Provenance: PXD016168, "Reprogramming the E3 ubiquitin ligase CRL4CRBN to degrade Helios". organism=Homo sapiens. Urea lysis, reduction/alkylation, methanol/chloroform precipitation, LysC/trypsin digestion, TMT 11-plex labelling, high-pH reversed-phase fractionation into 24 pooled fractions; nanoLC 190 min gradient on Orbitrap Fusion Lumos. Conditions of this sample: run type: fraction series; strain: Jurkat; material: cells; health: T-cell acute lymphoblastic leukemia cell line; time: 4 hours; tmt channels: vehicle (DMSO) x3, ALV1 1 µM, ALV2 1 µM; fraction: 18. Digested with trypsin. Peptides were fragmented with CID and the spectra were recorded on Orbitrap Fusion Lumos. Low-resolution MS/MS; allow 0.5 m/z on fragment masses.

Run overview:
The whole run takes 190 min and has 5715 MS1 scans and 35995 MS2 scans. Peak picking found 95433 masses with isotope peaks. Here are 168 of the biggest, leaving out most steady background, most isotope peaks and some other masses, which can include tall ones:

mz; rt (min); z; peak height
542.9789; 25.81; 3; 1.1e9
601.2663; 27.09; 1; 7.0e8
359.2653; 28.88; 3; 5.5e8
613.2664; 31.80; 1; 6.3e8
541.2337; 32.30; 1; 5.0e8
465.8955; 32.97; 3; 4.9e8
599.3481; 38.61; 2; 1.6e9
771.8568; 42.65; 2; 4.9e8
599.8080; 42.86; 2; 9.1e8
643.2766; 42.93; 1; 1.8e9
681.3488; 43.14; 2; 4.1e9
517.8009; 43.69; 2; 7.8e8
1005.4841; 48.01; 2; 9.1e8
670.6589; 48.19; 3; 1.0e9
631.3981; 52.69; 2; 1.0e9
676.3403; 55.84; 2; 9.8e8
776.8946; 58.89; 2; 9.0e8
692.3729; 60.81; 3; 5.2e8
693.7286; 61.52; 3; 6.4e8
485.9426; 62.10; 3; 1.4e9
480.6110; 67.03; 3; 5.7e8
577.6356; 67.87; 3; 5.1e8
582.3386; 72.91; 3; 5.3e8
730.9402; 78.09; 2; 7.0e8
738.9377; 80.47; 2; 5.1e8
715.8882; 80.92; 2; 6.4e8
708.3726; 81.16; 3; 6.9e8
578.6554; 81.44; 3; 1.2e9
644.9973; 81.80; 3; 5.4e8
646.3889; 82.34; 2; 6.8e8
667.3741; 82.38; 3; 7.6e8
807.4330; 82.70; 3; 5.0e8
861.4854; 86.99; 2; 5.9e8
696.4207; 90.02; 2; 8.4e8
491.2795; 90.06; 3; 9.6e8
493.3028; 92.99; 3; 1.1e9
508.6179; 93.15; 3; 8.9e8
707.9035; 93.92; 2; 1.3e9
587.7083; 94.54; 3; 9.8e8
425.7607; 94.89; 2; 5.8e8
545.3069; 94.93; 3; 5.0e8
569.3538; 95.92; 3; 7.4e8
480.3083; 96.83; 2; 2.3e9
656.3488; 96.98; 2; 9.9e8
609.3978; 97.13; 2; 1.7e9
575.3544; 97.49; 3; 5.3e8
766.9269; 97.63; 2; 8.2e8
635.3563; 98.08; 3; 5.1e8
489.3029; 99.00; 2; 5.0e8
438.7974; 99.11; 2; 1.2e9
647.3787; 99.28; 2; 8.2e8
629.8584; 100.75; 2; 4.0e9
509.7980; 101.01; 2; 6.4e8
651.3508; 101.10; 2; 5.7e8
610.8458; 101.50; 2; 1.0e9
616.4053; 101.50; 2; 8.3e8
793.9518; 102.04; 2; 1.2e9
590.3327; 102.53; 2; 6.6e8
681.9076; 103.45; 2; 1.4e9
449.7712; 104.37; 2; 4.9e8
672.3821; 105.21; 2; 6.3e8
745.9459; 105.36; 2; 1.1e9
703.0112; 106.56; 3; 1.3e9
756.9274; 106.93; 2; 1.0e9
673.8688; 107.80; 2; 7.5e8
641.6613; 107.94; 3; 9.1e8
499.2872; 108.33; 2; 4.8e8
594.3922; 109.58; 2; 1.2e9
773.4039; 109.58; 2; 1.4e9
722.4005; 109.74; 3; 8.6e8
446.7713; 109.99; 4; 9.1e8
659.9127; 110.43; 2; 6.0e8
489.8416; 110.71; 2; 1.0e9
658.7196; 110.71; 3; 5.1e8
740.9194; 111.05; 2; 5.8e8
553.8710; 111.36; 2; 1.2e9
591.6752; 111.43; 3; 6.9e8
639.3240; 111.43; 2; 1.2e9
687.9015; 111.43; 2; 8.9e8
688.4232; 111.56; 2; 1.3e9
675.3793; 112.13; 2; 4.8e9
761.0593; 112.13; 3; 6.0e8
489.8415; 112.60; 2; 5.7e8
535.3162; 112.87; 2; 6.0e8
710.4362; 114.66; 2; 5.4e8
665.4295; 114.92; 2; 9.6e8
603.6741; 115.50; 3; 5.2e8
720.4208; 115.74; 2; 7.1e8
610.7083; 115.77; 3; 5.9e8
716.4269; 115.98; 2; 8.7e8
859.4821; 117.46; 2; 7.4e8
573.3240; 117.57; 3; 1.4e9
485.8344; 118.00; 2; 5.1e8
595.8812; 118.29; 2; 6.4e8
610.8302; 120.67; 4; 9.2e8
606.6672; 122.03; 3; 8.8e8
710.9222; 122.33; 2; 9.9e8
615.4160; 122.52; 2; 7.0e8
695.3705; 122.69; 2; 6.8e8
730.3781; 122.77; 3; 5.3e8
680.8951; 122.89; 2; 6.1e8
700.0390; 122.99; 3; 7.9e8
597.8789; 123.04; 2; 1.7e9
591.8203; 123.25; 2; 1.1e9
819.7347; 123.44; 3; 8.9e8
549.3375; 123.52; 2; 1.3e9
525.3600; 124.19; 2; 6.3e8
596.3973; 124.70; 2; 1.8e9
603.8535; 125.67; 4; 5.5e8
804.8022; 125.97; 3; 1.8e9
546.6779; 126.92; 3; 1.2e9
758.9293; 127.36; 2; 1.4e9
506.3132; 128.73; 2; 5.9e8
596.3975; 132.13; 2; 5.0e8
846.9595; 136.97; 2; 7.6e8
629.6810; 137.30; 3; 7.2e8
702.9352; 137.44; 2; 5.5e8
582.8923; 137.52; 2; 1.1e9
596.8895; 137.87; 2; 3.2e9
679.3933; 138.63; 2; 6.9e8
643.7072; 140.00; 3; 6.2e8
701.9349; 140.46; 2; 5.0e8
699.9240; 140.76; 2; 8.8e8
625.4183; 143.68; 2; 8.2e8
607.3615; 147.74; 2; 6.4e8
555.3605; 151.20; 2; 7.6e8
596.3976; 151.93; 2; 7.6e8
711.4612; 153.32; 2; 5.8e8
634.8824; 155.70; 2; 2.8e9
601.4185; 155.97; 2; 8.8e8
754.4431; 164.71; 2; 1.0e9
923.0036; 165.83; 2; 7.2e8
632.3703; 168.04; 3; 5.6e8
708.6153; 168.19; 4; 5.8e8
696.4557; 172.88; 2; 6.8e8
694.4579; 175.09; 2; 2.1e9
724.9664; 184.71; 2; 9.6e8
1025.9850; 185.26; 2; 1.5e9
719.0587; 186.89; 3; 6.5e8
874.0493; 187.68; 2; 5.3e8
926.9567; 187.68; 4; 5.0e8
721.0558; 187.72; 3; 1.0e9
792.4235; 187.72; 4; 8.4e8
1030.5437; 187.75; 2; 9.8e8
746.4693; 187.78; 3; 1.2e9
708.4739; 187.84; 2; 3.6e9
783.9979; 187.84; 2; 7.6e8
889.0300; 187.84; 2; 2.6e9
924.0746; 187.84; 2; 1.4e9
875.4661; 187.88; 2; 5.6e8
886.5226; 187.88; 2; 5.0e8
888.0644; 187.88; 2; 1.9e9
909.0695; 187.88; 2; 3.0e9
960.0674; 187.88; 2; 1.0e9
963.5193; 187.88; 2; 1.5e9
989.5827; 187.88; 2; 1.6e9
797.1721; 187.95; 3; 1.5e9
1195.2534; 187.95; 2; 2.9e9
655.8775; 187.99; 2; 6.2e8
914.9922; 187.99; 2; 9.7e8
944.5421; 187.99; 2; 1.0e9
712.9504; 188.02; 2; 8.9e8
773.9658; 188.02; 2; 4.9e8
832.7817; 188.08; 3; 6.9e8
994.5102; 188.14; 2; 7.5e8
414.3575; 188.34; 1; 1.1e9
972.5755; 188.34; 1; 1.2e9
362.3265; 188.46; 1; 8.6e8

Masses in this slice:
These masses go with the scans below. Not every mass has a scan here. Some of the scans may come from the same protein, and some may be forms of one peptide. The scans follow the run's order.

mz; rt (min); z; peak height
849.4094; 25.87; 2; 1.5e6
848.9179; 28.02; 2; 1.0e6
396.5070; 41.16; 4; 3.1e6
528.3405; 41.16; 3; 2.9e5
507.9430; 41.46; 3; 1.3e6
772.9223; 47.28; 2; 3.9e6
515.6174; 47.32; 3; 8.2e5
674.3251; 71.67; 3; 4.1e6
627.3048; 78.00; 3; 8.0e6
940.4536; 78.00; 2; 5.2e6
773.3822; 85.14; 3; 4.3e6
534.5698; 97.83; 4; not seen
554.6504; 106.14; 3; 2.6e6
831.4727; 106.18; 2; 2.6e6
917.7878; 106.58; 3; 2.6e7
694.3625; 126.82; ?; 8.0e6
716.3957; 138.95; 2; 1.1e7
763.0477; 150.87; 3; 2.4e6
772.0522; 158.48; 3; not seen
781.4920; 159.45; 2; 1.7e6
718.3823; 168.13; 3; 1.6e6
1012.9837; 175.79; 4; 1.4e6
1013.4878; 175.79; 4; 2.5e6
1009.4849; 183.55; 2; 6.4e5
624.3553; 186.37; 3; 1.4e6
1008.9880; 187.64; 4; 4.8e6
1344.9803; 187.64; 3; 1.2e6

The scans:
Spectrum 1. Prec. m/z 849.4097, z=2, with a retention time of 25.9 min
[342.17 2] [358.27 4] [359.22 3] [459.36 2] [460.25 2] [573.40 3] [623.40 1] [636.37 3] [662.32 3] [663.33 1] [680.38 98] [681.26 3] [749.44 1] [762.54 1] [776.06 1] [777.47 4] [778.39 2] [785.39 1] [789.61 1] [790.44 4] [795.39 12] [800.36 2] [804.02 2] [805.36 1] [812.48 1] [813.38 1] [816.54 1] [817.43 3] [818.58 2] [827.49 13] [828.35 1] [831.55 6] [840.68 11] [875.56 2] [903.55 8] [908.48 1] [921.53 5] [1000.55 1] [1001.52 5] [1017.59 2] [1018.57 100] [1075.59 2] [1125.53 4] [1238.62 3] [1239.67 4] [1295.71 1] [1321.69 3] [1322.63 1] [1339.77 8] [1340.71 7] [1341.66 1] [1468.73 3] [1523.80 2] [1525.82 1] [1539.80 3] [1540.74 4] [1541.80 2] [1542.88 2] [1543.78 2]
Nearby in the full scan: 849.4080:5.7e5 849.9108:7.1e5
Sequence: (tmt)-QTNGC(cam)LN(deam)GYTPSR
Probability: 99%
Labelled peaks: b1 (358.27), y3 (359.22), b2 (459.36), b3 (573.40), y5 (623.40), y6 (680.38), y6 13C (681.26), y7-H2O (777.47), b5 (790.44), y7 (795.39), parent-H2O²⁺ (840.68), a6 (875.56), b6 (903.55), b7-H2O (1000.55), b7-NH3 (1001.52), b7 (1018.57), b8 (1075.59), y10 (1125.53), b9 (1238.62), y11 (1239.67), b10-H2O (1321.69), b10 (1339.77), b12 (1523.80)

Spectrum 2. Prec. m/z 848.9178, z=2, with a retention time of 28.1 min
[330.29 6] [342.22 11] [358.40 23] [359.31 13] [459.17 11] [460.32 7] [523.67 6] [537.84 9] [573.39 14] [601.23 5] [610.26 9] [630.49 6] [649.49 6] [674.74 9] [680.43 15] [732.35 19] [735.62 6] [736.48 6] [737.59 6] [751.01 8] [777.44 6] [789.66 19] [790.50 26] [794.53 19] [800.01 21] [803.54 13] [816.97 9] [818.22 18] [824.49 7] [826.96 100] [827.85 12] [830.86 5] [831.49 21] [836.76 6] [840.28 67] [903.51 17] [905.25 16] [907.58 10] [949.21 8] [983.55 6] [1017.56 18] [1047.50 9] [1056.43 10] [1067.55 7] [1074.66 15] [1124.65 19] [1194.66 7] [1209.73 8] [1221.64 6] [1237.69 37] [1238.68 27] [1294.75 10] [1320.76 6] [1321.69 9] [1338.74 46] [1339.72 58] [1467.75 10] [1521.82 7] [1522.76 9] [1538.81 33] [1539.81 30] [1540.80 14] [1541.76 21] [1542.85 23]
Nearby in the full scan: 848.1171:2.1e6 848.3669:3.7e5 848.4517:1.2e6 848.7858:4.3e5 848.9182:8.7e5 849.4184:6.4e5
Compared with scan 1, this peptide measures about 0.98 Da lighter. Shared peaks include scan 1's b1, b3, b5, b6, y3 and y6.
Sequence: (tmt)-QTNGC(cam)LNGYTPSR
Probability: 99%
Labelled peaks: a1 (330.29), y3-NH3 (342.22), b1 (358.40), y3 (359.31), y4 (460.32), b3 (573.39), b4 (630.49), y6 (680.43), y7-NH3 (777.44), b5 (790.50), y7 (794.53), parent-H2O²⁺ (840.28), b6 (903.51), y8 (907.58), b7 (1017.56), y9 (1067.55), b8 (1074.66), y10 (1124.65), a9 (1209.73), y11-NH3 (1221.64), b9 (1237.69), y11 (1238.68), b10-H2O (1320.76), b10-NH3 or y12-H2O (1321.69), b10 (1338.74), y12 (1339.72), b12 (1522.76)

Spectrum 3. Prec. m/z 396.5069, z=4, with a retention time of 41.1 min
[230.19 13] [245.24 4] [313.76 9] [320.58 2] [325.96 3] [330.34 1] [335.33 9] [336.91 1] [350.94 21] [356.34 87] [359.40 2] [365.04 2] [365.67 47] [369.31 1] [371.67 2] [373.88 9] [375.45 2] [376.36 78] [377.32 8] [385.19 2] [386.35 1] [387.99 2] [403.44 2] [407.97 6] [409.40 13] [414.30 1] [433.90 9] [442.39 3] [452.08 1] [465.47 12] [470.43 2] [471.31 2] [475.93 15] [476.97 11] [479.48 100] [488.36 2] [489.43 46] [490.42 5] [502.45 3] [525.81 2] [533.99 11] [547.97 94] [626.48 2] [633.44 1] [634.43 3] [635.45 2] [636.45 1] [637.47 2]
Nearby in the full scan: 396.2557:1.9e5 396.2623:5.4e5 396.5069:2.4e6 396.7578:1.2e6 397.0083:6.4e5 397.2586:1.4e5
Sequence: (tmt)-LK(tmt)PC(cam)HLK(tmt)
Probability: 98%
Labelled peaks: y2²⁺ (245.24), y3²⁺ (313.76), b2²⁺ (350.94), b5³⁺ (365.67), y1 (376.36), y1 13C (377.32), y5²⁺ (442.39), b4²⁺ (479.48), y2 (489.43), y2 13C (490.42), b5²⁺ (547.97), y3 (626.48)

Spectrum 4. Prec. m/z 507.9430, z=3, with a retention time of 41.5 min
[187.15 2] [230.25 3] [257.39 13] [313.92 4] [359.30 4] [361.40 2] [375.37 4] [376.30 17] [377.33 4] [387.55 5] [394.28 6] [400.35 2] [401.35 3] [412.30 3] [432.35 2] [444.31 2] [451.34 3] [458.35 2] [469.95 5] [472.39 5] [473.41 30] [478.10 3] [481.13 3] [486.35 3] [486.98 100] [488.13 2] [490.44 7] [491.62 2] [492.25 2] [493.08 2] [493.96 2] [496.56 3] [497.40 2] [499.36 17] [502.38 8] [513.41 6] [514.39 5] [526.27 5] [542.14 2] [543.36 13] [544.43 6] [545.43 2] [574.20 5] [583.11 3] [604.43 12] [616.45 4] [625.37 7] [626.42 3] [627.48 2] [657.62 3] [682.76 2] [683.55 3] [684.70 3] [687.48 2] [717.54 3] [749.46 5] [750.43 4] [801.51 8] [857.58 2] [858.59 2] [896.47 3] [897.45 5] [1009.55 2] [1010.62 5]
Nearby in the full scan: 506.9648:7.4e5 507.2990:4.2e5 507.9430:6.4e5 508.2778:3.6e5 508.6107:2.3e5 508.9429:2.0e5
Sequence: (tmt)-EM(ox)NEFIHK(tmt)
Probability: 99%
Labelled peaks: y2²⁺ (257.39), y1 (376.30), y1 13C (377.33), y2 (513.41), b4 (749.46), b5 (896.47), b6 (1009.55)

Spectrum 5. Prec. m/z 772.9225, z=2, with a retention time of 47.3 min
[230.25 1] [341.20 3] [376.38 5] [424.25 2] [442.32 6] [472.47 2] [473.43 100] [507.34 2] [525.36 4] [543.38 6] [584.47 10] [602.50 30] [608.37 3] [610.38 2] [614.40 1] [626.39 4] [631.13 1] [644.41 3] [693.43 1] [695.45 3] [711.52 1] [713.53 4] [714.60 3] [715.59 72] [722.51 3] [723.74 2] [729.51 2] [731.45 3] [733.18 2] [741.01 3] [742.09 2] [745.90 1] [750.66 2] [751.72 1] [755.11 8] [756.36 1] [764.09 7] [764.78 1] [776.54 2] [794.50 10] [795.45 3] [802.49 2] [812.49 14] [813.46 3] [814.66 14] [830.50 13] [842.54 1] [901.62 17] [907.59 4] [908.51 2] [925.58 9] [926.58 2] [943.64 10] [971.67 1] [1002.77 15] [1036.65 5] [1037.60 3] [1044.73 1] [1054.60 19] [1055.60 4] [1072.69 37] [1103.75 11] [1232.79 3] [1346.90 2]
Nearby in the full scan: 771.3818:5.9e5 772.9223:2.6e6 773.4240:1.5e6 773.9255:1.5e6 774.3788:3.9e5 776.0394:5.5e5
Sequence: TPNETTSVLEPK(tmt)
Probability: 99%
Labelled peaks: y1 (376.38), b4-H2O (424.25), b4 (442.32), y2 (473.43), b5-H2O (525.36), b5 (543.38), y3-H2O (584.47), y3 (602.50), b6-H2O (626.39), b6 (644.41), y4 (715.59), y11²⁺ (722.51), b7 (731.45), parent-H2O²⁺ (764.09), b8-H2O (812.49), y5 (814.66), b8 (830.50), y6 (901.62), b9-H2O (925.58), b9 (943.64), y7 (1002.77), b10-H2O (1054.60), b10 (1072.69), y8 (1103.75), y9 (1232.79)

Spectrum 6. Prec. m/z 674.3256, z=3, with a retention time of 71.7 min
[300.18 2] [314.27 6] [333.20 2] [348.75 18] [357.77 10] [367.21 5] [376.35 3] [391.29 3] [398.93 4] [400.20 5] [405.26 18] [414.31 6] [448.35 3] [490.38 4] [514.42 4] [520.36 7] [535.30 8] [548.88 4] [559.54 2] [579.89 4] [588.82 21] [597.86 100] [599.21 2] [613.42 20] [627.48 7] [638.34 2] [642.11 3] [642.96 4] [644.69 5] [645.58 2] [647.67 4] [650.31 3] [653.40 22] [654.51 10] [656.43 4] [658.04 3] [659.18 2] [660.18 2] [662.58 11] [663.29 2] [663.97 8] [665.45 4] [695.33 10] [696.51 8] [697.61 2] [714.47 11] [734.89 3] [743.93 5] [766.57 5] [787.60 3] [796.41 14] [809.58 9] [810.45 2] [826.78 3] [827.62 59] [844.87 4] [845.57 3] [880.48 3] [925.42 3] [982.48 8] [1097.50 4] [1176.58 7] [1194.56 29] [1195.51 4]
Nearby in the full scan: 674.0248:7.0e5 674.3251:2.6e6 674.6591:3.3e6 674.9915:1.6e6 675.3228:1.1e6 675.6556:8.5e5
Sequence: (tmt)-HFLSLPDGETC(cam)SDASR
Probability: 99%
Labelled peaks: b3²⁺ (314.27), y3 (333.20), b4²⁺ (357.77), b1 (367.21), b5²⁺ (414.31), y4 (448.35), b2 (514.42), b7²⁺ (520.36), y5 (535.30), b8²⁺ (548.88), y11-H2O²⁺ (588.82), y11²⁺ (597.86), b9²⁺ (613.42), b3 (627.48), b10²⁺ (663.97), y6 (695.33), b4 (714.47), b11²⁺ (743.93), b12²⁺ (787.60), y7 (796.41), b5-H2O (809.58), b5-H2O 13C (810.45), b5 (827.62), b14²⁺ (880.48), y8 (925.42), y9 (982.48), y10 (1097.50), y11-H2O (1176.58), y11 (1194.56), y11 13C (1195.51)

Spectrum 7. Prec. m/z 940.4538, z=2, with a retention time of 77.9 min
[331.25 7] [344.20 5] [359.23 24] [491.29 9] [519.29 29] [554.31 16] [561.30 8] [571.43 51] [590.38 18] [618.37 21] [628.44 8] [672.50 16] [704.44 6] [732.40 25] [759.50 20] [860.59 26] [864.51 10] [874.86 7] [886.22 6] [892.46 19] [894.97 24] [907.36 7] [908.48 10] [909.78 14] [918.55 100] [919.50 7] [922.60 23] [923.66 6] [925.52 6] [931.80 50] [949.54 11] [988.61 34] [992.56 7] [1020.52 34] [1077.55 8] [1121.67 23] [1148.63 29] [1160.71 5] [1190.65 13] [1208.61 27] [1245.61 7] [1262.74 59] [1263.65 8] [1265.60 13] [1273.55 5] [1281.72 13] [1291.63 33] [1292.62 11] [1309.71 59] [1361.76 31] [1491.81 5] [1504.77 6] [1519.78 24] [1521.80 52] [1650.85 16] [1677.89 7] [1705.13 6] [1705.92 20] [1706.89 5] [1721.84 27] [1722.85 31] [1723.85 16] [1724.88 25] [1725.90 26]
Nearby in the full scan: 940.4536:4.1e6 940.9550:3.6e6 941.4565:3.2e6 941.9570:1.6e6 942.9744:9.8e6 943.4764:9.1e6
Sequence: (tmt)-EC(cam)VNC(cam)GATSTPLWR
Probability: 99%
Labelled peaks: a1 (331.25), y2-NH3 (344.20), b1 (359.23), a2 (491.29), b2 (519.29), y4-NH3 (554.31), y4 (571.43), a3 (590.38), b3 (618.37), y5 (672.50), a4 (704.44), b4 (732.40), y6 (759.50), y7 (860.59), a5 (864.51), b5 (892.46), parent-H2O²⁺ (931.80), b6 (949.54), y9 (988.61), a7 (992.56), b7 (1020.52), b8 (1121.67), y10 (1148.63), b9-H2O (1190.65), b9 (1208.61), y11-NH3 (1245.61), y11 (1262.74), y11 13C (1263.65), b10-H2O (1291.63), b10 (1309.71), y12 (1361.76), a12 (1491.81), y13-NH3 (1504.77), b12 (1519.78), y13 (1521.80), a13 (1677.89), b13 (1705.92), b13 13C (1706.89)

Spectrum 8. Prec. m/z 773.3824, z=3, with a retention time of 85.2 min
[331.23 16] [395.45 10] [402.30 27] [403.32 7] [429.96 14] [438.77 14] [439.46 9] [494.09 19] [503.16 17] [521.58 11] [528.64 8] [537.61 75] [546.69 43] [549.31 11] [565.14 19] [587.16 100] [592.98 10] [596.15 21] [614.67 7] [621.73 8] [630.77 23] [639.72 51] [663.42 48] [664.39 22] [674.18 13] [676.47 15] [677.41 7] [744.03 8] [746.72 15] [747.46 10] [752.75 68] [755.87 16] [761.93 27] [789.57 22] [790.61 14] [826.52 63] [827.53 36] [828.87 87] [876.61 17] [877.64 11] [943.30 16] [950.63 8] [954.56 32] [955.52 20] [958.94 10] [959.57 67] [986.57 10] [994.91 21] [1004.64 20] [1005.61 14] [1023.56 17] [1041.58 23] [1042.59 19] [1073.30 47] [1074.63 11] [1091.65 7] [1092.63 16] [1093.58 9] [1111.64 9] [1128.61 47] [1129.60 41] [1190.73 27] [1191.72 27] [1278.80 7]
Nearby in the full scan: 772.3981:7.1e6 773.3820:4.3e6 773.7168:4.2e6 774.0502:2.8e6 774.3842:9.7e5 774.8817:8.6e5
Sequence: (tmt)-LEGM(ox)LSQSVSSQYNM(ox)AGVR
Probability: 99%
Labelled peaks: y3 (331.23), y4 (402.30), y4 13C (403.32), y9²⁺ (521.58), y5 (549.31), y10²⁺ (565.14), b9-H2O²⁺ (587.16), b9²⁺ (596.15), y11²⁺ (614.67), b10²⁺ (639.72), y6 (663.42), y6 13C (664.39), b11-H2O²⁺ (674.18), b4 (676.47), b4 13C (677.41), b5 (789.57), b5 13C (790.61), y7 (826.52), y7 13C (827.53), b13²⁺ (828.87), b6 or b14-H2O²⁺ (876.61), y8 (954.56), y8 13C (955.52), b15²⁺ (958.94), b7-H2O (986.57), b7 (1004.64), b7 13C (1005.61), y9 (1041.58), y9 13C (1042.59), b8-NH3 (1074.63), b8 (1091.65), y10 (1128.61), y10 13C (1129.60), b9 (1190.73)

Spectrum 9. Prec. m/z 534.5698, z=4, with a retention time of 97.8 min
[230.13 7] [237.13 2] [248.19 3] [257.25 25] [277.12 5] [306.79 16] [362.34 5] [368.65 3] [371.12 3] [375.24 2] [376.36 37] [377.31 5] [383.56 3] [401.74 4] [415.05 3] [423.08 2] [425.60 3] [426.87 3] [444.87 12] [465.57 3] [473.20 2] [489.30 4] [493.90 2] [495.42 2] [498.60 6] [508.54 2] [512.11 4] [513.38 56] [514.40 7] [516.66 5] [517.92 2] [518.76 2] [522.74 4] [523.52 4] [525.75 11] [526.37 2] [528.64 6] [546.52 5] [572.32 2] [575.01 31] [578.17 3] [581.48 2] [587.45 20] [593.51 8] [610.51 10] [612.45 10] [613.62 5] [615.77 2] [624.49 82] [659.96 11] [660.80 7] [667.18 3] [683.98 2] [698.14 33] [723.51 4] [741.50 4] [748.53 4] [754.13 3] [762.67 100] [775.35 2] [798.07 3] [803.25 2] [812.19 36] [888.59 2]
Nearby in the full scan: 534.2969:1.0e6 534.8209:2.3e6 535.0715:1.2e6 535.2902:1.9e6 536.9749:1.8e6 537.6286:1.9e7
Sequence: (tmt)-K(tmt)GSFVNGVFEVHK(tmt)
Probability: 99%
Labelled peaks: y2²⁺ (257.25), y3²⁺ (306.79), y1 (376.36), y1 13C (377.31), y5²⁺ (444.87), y2 (513.38), y2 13C (514.40), b7²⁺ (575.01), b1 (587.45), y3 (612.45), b8²⁺ (624.49), b9²⁺ (698.14), y4-H2O (723.51), y4 (741.50), b10²⁺ (762.67), b11²⁺ (812.19), y5 (888.59)

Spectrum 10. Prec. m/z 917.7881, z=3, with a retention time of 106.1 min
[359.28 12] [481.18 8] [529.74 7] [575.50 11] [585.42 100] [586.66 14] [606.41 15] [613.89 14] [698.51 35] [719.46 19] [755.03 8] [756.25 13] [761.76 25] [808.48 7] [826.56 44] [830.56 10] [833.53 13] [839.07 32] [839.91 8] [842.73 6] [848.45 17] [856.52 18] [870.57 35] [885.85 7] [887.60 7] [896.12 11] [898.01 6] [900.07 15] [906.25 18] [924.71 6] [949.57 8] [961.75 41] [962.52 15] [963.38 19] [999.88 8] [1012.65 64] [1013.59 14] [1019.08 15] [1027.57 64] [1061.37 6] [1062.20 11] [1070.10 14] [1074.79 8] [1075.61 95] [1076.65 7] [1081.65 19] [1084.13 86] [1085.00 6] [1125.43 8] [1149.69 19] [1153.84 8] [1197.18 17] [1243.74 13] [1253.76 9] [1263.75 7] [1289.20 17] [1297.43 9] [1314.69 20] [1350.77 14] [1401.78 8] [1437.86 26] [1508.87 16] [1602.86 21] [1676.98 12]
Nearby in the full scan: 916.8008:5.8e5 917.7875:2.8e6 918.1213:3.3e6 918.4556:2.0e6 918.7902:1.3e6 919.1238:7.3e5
Sequence: (tmt)-SEC(cam)INQNPAASSNHWQIPELAR
Probability: 99%
Labelled peaks: y3 (359.28), y9²⁺ (575.50), y5 (585.42), b3 (606.41), y6 (698.51), b4 or y12²⁺ (719.46), y13²⁺ (755.03), y7-H2O (808.48), y7 (826.56), b5 (833.53), y15²⁺ (839.07), b14²⁺ (870.57), y16²⁺ (896.12), b15²⁺ (963.38), y8 (1012.65), y8 13C (1013.59), b16²⁺ (1027.57), b7 (1075.61), b7 13C (1076.65), b17²⁺ (1084.13), y9 (1149.69), y20²⁺ (1153.84), b19²⁺ (1197.18), b9 (1243.74), b20²⁺ (1253.76), y10 (1263.75), b21²⁺ (1289.20), b10 (1314.69), y11 (1350.77), b11 (1401.78), y12 (1437.86), y13 (1508.87), b13 (1602.86), y15 (1676.98)

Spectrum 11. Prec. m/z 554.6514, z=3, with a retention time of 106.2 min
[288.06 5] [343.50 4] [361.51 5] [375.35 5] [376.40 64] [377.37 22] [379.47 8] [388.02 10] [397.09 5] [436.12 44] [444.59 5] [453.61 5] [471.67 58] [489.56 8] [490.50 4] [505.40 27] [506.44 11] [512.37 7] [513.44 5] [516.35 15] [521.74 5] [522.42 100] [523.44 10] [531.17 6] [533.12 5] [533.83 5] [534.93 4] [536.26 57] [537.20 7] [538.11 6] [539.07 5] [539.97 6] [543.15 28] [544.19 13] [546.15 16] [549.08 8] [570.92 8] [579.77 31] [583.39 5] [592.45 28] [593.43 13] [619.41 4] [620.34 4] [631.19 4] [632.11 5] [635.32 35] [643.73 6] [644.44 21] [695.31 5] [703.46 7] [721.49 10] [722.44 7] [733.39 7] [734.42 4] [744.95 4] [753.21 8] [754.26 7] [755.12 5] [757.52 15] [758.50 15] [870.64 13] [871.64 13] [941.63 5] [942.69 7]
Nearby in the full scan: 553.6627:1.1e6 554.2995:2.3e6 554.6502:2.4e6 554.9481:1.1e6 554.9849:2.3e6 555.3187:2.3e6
Sequence: (tmt)-DEGLLLAESEK(tmt)
Probability: 99%
Labelled peaks: y1 (376.40), y1 13C (377.37), y5-H2O²⁺ (388.02), b6²⁺ (436.12), b7²⁺ (471.67), y2 (505.40), y2 13C (506.44), b8²⁺ (536.26), parent-H2O³⁺ (549.08), b9²⁺ (579.77), y3 (592.45), y3 13C (593.43), b4 (644.44), y4-H2O (703.46), y4 (721.49), b5 (757.52), b6 (870.64), b7 (941.63)

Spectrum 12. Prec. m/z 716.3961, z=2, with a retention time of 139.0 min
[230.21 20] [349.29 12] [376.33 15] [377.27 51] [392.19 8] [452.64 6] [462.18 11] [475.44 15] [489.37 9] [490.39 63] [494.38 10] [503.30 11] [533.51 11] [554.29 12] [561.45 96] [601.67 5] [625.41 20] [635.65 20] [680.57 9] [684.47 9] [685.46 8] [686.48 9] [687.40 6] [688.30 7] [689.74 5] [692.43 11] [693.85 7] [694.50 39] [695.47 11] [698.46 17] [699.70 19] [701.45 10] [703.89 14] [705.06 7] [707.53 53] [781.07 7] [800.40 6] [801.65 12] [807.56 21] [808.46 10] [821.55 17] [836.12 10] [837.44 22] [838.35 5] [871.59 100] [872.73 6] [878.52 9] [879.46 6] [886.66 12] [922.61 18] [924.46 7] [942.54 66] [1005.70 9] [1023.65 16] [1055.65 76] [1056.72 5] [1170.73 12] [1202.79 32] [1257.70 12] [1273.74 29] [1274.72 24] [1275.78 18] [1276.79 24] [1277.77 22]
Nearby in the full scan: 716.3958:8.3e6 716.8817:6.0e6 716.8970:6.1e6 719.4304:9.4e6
Sequence: (tmt)-FLAPYTTFSR
Probability: 99%
Labelled peaks: a1 (349.29), b1 (377.27), y3-NH3 (392.19), b2 (490.39), a3 (533.51), b3 (561.45), parent-H2O²⁺ (707.53), b5 (821.55), y7 (871.59), y7 13C (872.73), b6 (922.61), y8-H2O (924.46), y8 (942.54), b7-H2O (1005.70), b7 (1023.65), y9 (1055.65), y9 13C (1056.72), b8 (1170.73), b9 (1257.70)

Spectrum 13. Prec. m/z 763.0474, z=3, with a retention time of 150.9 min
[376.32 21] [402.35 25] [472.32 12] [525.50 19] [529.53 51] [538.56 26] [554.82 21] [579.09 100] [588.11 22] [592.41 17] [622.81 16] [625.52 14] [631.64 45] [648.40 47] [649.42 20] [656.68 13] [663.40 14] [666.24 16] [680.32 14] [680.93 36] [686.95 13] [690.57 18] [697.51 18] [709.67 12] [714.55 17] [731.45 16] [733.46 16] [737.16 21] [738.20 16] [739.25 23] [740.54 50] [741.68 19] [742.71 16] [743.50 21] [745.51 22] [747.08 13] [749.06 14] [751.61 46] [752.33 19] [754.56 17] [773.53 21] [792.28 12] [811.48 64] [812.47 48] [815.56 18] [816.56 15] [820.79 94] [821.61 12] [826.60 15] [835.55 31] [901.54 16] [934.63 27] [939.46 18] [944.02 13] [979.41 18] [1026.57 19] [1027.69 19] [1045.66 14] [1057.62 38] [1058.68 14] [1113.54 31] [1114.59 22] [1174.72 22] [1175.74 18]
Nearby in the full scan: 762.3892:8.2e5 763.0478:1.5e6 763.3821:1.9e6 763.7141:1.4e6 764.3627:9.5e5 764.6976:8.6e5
Sequence: (tmt)-LEGMLSQSVSSQYN(deam)MAGVR
Probability: 90%
Labelled peaks: y4 (402.35), b2 (472.32), b3 (529.53), b9-H2O²⁺ (579.09), b9²⁺ (588.11), b10²⁺ (631.64), y6 (648.40), y6 13C (649.42), y13²⁺ (714.55), b12²⁺ (739.25), a5 (745.51), b5 (773.53), y7 (811.48), b13²⁺ (820.79), b15-H2O²⁺ (934.63), y8 (939.46), y9 (1026.57), y10 (1113.54), y10 13C (1114.59), b9 (1174.72), b9 13C (1175.74)

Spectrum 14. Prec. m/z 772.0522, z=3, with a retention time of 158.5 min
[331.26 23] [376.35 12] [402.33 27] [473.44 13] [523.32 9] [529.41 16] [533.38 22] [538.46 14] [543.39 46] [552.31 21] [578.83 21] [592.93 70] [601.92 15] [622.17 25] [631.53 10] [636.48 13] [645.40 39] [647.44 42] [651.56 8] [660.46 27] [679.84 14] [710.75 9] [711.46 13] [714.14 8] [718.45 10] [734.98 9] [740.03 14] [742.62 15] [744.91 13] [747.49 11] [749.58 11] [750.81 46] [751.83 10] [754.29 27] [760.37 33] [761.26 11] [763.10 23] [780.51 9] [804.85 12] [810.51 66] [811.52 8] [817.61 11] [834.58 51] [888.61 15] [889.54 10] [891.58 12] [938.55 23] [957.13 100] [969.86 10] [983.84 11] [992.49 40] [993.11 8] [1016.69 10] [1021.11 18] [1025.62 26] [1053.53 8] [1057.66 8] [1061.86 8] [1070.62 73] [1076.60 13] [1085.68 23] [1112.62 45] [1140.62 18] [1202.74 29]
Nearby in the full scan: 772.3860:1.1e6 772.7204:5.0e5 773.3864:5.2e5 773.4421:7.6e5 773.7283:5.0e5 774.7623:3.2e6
Compared with scan 8, this peptide measures about 3.99 Da lighter. Shared peaks include scan 8's y3 and y4. Shifted by that mass, divided by the ion's charge: scan 8's b15²⁺ to 957.13.
Sequence: (tmt)-LEGMLS(fo)QSVSSQYNMAGVR
Probability: 85%
Also possible: other [15%]
Labelled peaks: y3 (331.26), y4 (402.33), b3 (529.41), y5 (533.38), b9-H2O²⁺ (592.93), b9²⁺ (601.92), b10-H2O²⁺ (636.48), b10²⁺ (645.40), y6 (647.44), b4 (660.46), y13²⁺ (714.14), y7 (810.51), y7 13C (811.52), b13²⁺ (834.58), b6 (888.61), b6 13C (889.54), b14²⁺ (891.58), y8 (938.55), b15²⁺ (957.13), b16²⁺ (992.49), b7 (1016.69), b17²⁺ (1021.11), y9 (1025.62), b18-H2O²⁺ (1061.86), b18²⁺ (1070.62), b8-H2O (1085.68), y10 (1112.62), b9 (1202.74)

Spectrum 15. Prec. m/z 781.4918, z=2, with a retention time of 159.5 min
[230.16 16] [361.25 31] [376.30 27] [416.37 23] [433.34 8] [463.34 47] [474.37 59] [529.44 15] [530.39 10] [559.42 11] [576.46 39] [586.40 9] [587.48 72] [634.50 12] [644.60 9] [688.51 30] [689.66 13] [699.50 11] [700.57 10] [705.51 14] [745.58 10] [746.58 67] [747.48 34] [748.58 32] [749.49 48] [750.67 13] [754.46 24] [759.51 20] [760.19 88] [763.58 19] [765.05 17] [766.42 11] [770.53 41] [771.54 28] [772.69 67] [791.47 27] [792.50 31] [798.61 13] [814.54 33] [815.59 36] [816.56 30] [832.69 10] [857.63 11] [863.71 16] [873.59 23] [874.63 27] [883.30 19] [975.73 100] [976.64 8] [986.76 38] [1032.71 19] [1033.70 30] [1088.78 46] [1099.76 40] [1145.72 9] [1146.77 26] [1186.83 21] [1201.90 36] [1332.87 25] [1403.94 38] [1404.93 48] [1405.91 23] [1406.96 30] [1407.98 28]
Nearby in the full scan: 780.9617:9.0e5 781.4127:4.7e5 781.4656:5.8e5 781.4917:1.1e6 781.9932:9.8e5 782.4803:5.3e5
Sequence: (tmt)-MLITQGLISK(tmt)
Probability: 99%
Labelled peaks: b1 (361.25), y1 (376.30), y2 (463.34), b2 (474.37), a3 or y3-NH3 (559.42), y3 (576.46), b3 (587.48), b4 (688.51), y5 (746.58), y5 13C (747.48), parent-H2O²⁺ (772.69), b5-H2O (798.61), y6-NH3 (857.63), b6 (873.59), y6 (874.63), y7 (975.73), y7 13C (976.64), b7 (986.76), y8 (1088.78), b8 (1099.76), b9 (1186.83), y9 (1201.90)

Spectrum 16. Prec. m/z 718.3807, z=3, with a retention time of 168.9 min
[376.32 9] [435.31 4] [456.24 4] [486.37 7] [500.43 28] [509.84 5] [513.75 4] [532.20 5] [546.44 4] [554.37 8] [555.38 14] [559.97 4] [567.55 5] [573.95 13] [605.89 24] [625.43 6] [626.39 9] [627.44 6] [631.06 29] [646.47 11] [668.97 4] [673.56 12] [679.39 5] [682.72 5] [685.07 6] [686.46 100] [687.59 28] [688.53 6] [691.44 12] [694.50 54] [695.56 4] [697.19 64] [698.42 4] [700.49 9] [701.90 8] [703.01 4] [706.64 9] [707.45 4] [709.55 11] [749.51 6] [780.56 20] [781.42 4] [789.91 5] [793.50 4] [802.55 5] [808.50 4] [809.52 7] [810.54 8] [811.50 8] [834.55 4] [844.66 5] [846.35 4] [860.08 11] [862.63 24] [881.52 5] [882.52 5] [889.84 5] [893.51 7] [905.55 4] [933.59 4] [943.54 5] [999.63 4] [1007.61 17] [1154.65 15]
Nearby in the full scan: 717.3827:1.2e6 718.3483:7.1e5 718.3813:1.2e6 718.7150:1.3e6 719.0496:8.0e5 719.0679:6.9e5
Sequence: (tmt)-LYVGSLHFNITEDM(ox)LR
Probability: 99%
Labelled peaks: y3 (435.31), b7²⁺ (500.43), b8²⁺ (573.95), b9²⁺ (631.06), y10²⁺ (646.47), y5 (679.39), b5 (749.51), y6 (780.56), y6 13C (781.42), b12²⁺ (802.55), b6-H2O (844.66), b13²⁺ (860.08), b6 (862.63), y7 (893.51), b14²⁺ (933.59), b7 (999.63), y8 (1007.61), y9 (1154.65)

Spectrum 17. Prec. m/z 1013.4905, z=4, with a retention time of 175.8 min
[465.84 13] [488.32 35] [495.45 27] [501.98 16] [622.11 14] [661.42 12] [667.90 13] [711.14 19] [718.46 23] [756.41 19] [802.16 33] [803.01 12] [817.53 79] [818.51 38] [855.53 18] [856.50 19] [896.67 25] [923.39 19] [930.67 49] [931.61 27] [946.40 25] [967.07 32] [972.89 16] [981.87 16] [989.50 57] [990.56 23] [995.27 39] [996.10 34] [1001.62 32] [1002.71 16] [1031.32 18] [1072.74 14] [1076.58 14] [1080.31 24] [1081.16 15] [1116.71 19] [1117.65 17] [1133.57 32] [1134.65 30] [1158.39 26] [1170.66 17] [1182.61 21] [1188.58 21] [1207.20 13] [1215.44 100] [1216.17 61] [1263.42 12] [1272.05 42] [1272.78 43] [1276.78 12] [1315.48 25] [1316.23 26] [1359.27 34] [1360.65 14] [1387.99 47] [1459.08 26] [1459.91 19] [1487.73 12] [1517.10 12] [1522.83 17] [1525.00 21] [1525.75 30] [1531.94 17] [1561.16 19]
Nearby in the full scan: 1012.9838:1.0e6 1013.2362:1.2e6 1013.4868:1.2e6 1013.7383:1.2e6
Sequence: (tmt)-SAC(cam)LGVLADC(cam)GSSIN(deam)GVAVGAADNSINLGSPEQM(ox)PSER picked at isotope +1
Probability: 65%
Also possible: (tmt)-SAC(cam)LGVLADC(cam)GSSINGVAVGAADNSINLGSPEQM(ox)PSER picked at isotope +2 [15%]; (tmt)-SAC(cam)LGVLADC(cam)GSSINGVAVGAADN(deam)SINLGSPEQM(ox)PSER picked at isotope +1 [5%]
Labelled peaks (first sequence): y4 (488.32), y8²⁺ (495.45), b4 (661.42), b5 (718.46), b6 (817.53), b6 13C (818.51), b7 (930.67), b7 13C (931.61), y8 (989.50), y8 13C (990.56), y19²⁺ (995.27), b8 (1001.62), b8 13C (1002.71), y9 (1076.58), y21²⁺ (1080.31), b9 (1116.71), b9 13C (1117.65), y10 (1133.57), y23²⁺ (1158.39), b23²⁺ (1188.58), y24²⁺ (1215.44), y25²⁺ (1272.05), b10 (1276.78), y27²⁺ (1359.27), y12 (1360.65), y28²⁺ (1387.99), b29²⁺ (1487.73), y31²⁺ (1561.16)

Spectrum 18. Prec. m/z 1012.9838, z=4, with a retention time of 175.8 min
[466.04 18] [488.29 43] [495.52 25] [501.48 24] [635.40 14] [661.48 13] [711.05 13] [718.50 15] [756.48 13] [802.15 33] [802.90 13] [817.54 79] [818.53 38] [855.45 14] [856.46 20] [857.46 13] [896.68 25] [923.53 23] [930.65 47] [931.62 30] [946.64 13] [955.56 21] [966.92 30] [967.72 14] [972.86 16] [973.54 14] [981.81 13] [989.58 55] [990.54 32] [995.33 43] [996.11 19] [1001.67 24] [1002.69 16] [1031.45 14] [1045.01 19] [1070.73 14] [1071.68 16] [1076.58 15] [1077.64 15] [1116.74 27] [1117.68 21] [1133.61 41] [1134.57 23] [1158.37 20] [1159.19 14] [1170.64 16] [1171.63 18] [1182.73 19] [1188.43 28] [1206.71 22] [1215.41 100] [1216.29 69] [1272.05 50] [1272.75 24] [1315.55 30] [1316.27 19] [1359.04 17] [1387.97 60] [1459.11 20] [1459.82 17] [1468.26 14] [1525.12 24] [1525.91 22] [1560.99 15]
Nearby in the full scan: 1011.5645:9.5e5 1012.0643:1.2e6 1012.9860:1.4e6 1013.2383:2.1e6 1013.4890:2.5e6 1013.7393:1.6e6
Sequence: (tmt)-SAC(cam)LGVLADC(cam)GSSINGVAVGAADNSINLGSPEQM(ox)PSER
Probability: 99%
Labelled peaks: y4 (488.29), y8²⁺ (495.52), y5 (635.40), b4 (661.48), b5 (718.50), b6 (817.54), b6 13C (818.53), b7 (930.65), b7 13C (931.62), y8 (989.58), y8 13C (990.54), y19²⁺ (995.33), b8 (1001.67), b8 13C (1002.69), b19²⁺ (1031.45), y9 (1076.58), b9 (1116.74), b9 13C (1117.68), y10 (1133.61), y10 13C (1134.57), y23²⁺ (1158.37), b23²⁺ (1188.43), y24²⁺ (1215.41), y25²⁺ (1272.05), y26²⁺ (1315.55), y27²⁺ (1359.04), b28²⁺ (1459.11), y30²⁺ (1525.12)

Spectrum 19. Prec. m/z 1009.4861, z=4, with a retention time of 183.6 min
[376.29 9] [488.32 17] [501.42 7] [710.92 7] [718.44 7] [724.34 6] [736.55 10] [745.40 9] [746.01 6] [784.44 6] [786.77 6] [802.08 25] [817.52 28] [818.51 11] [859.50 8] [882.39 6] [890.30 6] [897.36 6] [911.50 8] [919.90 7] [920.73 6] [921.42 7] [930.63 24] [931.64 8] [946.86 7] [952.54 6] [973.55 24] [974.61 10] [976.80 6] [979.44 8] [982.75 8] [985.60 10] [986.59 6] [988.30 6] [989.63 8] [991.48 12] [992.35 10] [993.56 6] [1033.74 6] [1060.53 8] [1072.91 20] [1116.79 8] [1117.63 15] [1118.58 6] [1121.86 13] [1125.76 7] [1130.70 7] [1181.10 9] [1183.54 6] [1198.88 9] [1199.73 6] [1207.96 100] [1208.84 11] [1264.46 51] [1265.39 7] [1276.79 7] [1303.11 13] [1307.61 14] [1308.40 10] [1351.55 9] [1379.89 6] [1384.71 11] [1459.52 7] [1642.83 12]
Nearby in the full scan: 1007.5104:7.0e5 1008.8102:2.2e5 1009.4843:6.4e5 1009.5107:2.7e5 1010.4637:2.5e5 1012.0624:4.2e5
Sequence: (tmt)-SAC(cam)LGVLADC(cam)GSSIN(deam)GVAVGAADNSINLGSPEQMPSER picked at isotope +1
Probability: 50%
Also possible: (tmt)-SAC(cam)LGVLADC(cam)GSSINGVAVGAADN(deam)SINLGSPEQMPSER picked at isotope +1 [20%]; (tmt)-SAC(cam)LGVLADC(cam)GSSINGVAVGAADNSIN(deam)LGSPEQMPSER picked at isotope +1 [15%]
Labelled peaks (first sequence): y4 (488.32), b5 (718.44), b6 (817.52), b6 13C (818.51), y7-NH3 or b15-H2O²⁺ (859.50), b7 (930.63), b7 13C (931.64), y8 (973.55), y8 13C (974.61), y9 (1060.53), b9 (1116.79), y10 (1117.63), y10 13C (1118.58), y22²⁺ (1121.86), y24-H2O²⁺ (1198.88), y24²⁺ (1207.96), y25²⁺ (1264.46), b10 (1276.79), y26²⁺ (1307.61), y27²⁺ (1351.55), y28²⁺ (1379.89)

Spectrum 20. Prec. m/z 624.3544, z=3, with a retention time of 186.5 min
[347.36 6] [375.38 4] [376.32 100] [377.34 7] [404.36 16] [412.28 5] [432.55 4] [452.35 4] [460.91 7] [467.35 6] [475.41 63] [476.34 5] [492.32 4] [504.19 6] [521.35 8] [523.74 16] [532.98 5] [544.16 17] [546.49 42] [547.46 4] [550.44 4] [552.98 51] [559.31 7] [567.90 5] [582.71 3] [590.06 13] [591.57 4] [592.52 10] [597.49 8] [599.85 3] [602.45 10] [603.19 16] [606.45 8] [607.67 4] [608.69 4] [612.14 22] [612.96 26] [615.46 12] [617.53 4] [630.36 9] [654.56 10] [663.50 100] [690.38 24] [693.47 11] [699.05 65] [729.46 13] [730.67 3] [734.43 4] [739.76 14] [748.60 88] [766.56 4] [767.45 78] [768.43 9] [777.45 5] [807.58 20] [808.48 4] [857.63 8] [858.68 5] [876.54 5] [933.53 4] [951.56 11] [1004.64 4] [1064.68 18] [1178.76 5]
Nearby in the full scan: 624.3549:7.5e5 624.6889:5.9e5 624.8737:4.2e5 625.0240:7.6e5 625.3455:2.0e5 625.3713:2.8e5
Sequence: (tmt)-FGSVFPSLNM(ox)AVK(tmt)
Probability: 99%
Labelled peaks: y4²⁺ (347.36), y1 (376.32), y5²⁺ (404.36), y6²⁺ (460.91), b7-H2O²⁺ (467.35), y2 (475.41), b3 (521.35), b8²⁺ (532.98), y3 (546.49), y3 13C (547.46), y8²⁺ (552.98), b9²⁺ (590.06), b4-H2O (602.45), b10-H2O²⁺ (654.56), b10²⁺ (663.50), y4 (693.47), b11²⁺ (699.05), b12²⁺ (748.60), b5 (767.45), b5 13C (768.43), y5 (807.58), y5 13C (808.48), b7-H2O (933.53), b7 (951.56), b8 (1064.68), b9 (1178.76)

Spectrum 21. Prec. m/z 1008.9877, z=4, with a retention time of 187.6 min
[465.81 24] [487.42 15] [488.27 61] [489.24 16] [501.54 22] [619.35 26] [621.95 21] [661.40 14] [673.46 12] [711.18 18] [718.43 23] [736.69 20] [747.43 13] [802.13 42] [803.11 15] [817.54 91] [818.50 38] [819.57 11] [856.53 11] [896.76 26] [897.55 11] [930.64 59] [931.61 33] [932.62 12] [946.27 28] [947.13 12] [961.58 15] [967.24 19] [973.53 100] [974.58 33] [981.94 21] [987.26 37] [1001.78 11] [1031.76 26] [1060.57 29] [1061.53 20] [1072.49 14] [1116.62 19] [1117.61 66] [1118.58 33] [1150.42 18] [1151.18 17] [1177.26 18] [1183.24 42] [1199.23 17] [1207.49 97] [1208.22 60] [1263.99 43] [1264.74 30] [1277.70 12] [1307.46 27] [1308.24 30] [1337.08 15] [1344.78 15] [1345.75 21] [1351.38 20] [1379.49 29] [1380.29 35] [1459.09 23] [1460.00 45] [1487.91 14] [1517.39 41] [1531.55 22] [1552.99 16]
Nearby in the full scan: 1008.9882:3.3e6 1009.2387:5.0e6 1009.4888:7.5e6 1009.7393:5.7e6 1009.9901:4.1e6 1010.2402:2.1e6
Against scan 18, this peptide measures about 15.98 Da lighter. The peaks in common include that scan's b4, b5, b6, b7, b8, b9 and y4. Moved by the same mass, divided by the ion's charge: that scan's y5 to 619.35, y8 to 973.53, y8²⁺ to 487.42, y9 to 1060.57, y10 to 1117.61.
Sequence: (tmt)-SAC(cam)LGVLADC(cam)GSSINGVAVGAADNSINLGSPEQMPSER
Probability: 99%
Labelled peaks: y8²⁺ (487.42), y4 (488.27), y4 13C (489.24), b8²⁺ (501.54), y5 (619.35), b4 (661.40), b5 (718.43), y6 (747.43), b6 (817.54), b6 13C (818.50), b7 (930.64), b7 13C (931.61), y8 (973.53), y8 13C (974.58), y19²⁺ (987.26), b8 (1001.78), y9 (1060.57), y9 13C (1061.53), y21²⁺ (1072.49), b9 (1116.62), y10 (1117.61), y10 13C (1118.58), y23²⁺ (1150.42), y24²⁺ (1207.49), y25²⁺ (1263.99), y26²⁺ (1307.46), y12 (1344.78), y28²⁺ (1379.49), b28²⁺ or y29²⁺ (1459.09)

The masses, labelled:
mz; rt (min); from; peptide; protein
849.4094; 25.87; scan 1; (tmt)-QTNGC(cam)LN(deam)GYTPSR; UCK2
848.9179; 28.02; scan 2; (tmt)-QTNGC(cam)LNGYTPSR; UCK2
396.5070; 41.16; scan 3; (tmt)-LK(tmt)PC(cam)HLK(tmt); TTC4
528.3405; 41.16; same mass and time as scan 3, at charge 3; (tmt)-LK(tmt)PC(cam)HLK(tmt); TTC4
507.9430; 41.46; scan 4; (tmt)-EM(ox)NEFIHK(tmt); PNISR
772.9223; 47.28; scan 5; TPNETTSVLEPK(tmt); PNISR
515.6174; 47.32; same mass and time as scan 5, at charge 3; TPNETTSVLEPK(tmt); PNISR
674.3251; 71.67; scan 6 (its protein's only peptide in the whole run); (tmt)-HFLSLPDGETC(cam)SDASR; BCDIN3D (rests on one peptide)
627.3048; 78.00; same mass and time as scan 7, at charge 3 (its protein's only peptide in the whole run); (tmt)-EC(cam)VNC(cam)GATSTPLWR; GATA3 (rests on one peptide)
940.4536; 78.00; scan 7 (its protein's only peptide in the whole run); (tmt)-EC(cam)VNC(cam)GATSTPLWR; GATA3 (rests on one peptide)
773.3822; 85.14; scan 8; (tmt)-LEGM(ox)LSQSVSSQYNM(ox)AGVR; CLNS1A
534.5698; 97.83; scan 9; (tmt)-K(tmt)GSFVNGVFEVHK(tmt); IFI16
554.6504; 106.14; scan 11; (tmt)-DEGLLLAESEK(tmt); CROCC
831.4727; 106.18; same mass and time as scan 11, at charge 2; (tmt)-DEGLLLAESEK(tmt); CROCC
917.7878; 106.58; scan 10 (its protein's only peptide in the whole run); (tmt)-SEC(cam)INQNPAASSNHWQIPELAR; TTK (rests on one peptide)
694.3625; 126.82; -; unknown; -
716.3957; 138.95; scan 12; (tmt)-FLAPYTTFSR; PAAF1
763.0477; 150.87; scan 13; (tmt)-LEGMLSQSVSSQYN(deam)MAGVR; CLNS1A
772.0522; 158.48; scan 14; (tmt)-LEGMLS(fo)QSVSSQYNMAGVR; CLNS1A
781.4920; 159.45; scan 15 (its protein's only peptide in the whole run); (tmt)-MLITQGLISK(tmt); OCIAD1 (rests on one peptide)
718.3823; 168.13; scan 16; (tmt)-LYVGSLHFNITEDM(ox)LR; RBM39 (or a close relative)
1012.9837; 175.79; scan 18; (tmt)-SAC(cam)LGVLADC(cam)GSSINGVAVGAADNSINLGSPEQM(ox)PSER; PAAF1
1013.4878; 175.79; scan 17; (tmt)-SAC(cam)LGVLADC(cam)GSSIN(deam)GVAVGAADNSINLGSPEQM(ox)PSER picked at isotope +1 (uncertain); PAAF1
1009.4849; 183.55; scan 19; (tmt)-SAC(cam)LGVLADC(cam)GSSIN(deam)GVAVGAADNSINLGSPEQMPSER picked at isotope +1 (uncertain); PAAF1
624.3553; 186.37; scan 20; (tmt)-FGSVFPSLNM(ox)AVK(tmt); BIN3
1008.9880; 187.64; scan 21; (tmt)-SAC(cam)LGVLADC(cam)GSSINGVAVGAADNSINLGSPEQMPSER; PAAF1
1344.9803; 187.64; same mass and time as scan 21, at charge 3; (tmt)-SAC(cam)LGVLADC(cam)GSSINGVAVGAADNSINLGSPEQMPSER; PAAF1

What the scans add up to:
- Scans 4 and 5: 2 peptides of Arginine/serine-rich protein PNISR (PNISR, Q8TF01). These scans cover residues 454-461 and 485-496 of its 805 residues.
- Scans 12, 17, 18, 19 and 21: 2 peptides of Proteasomal ATPase-associated factor 1 (PAAF1, Q9BRP4). These scans cover residues 80-89 and 208-245 of its 392 residues.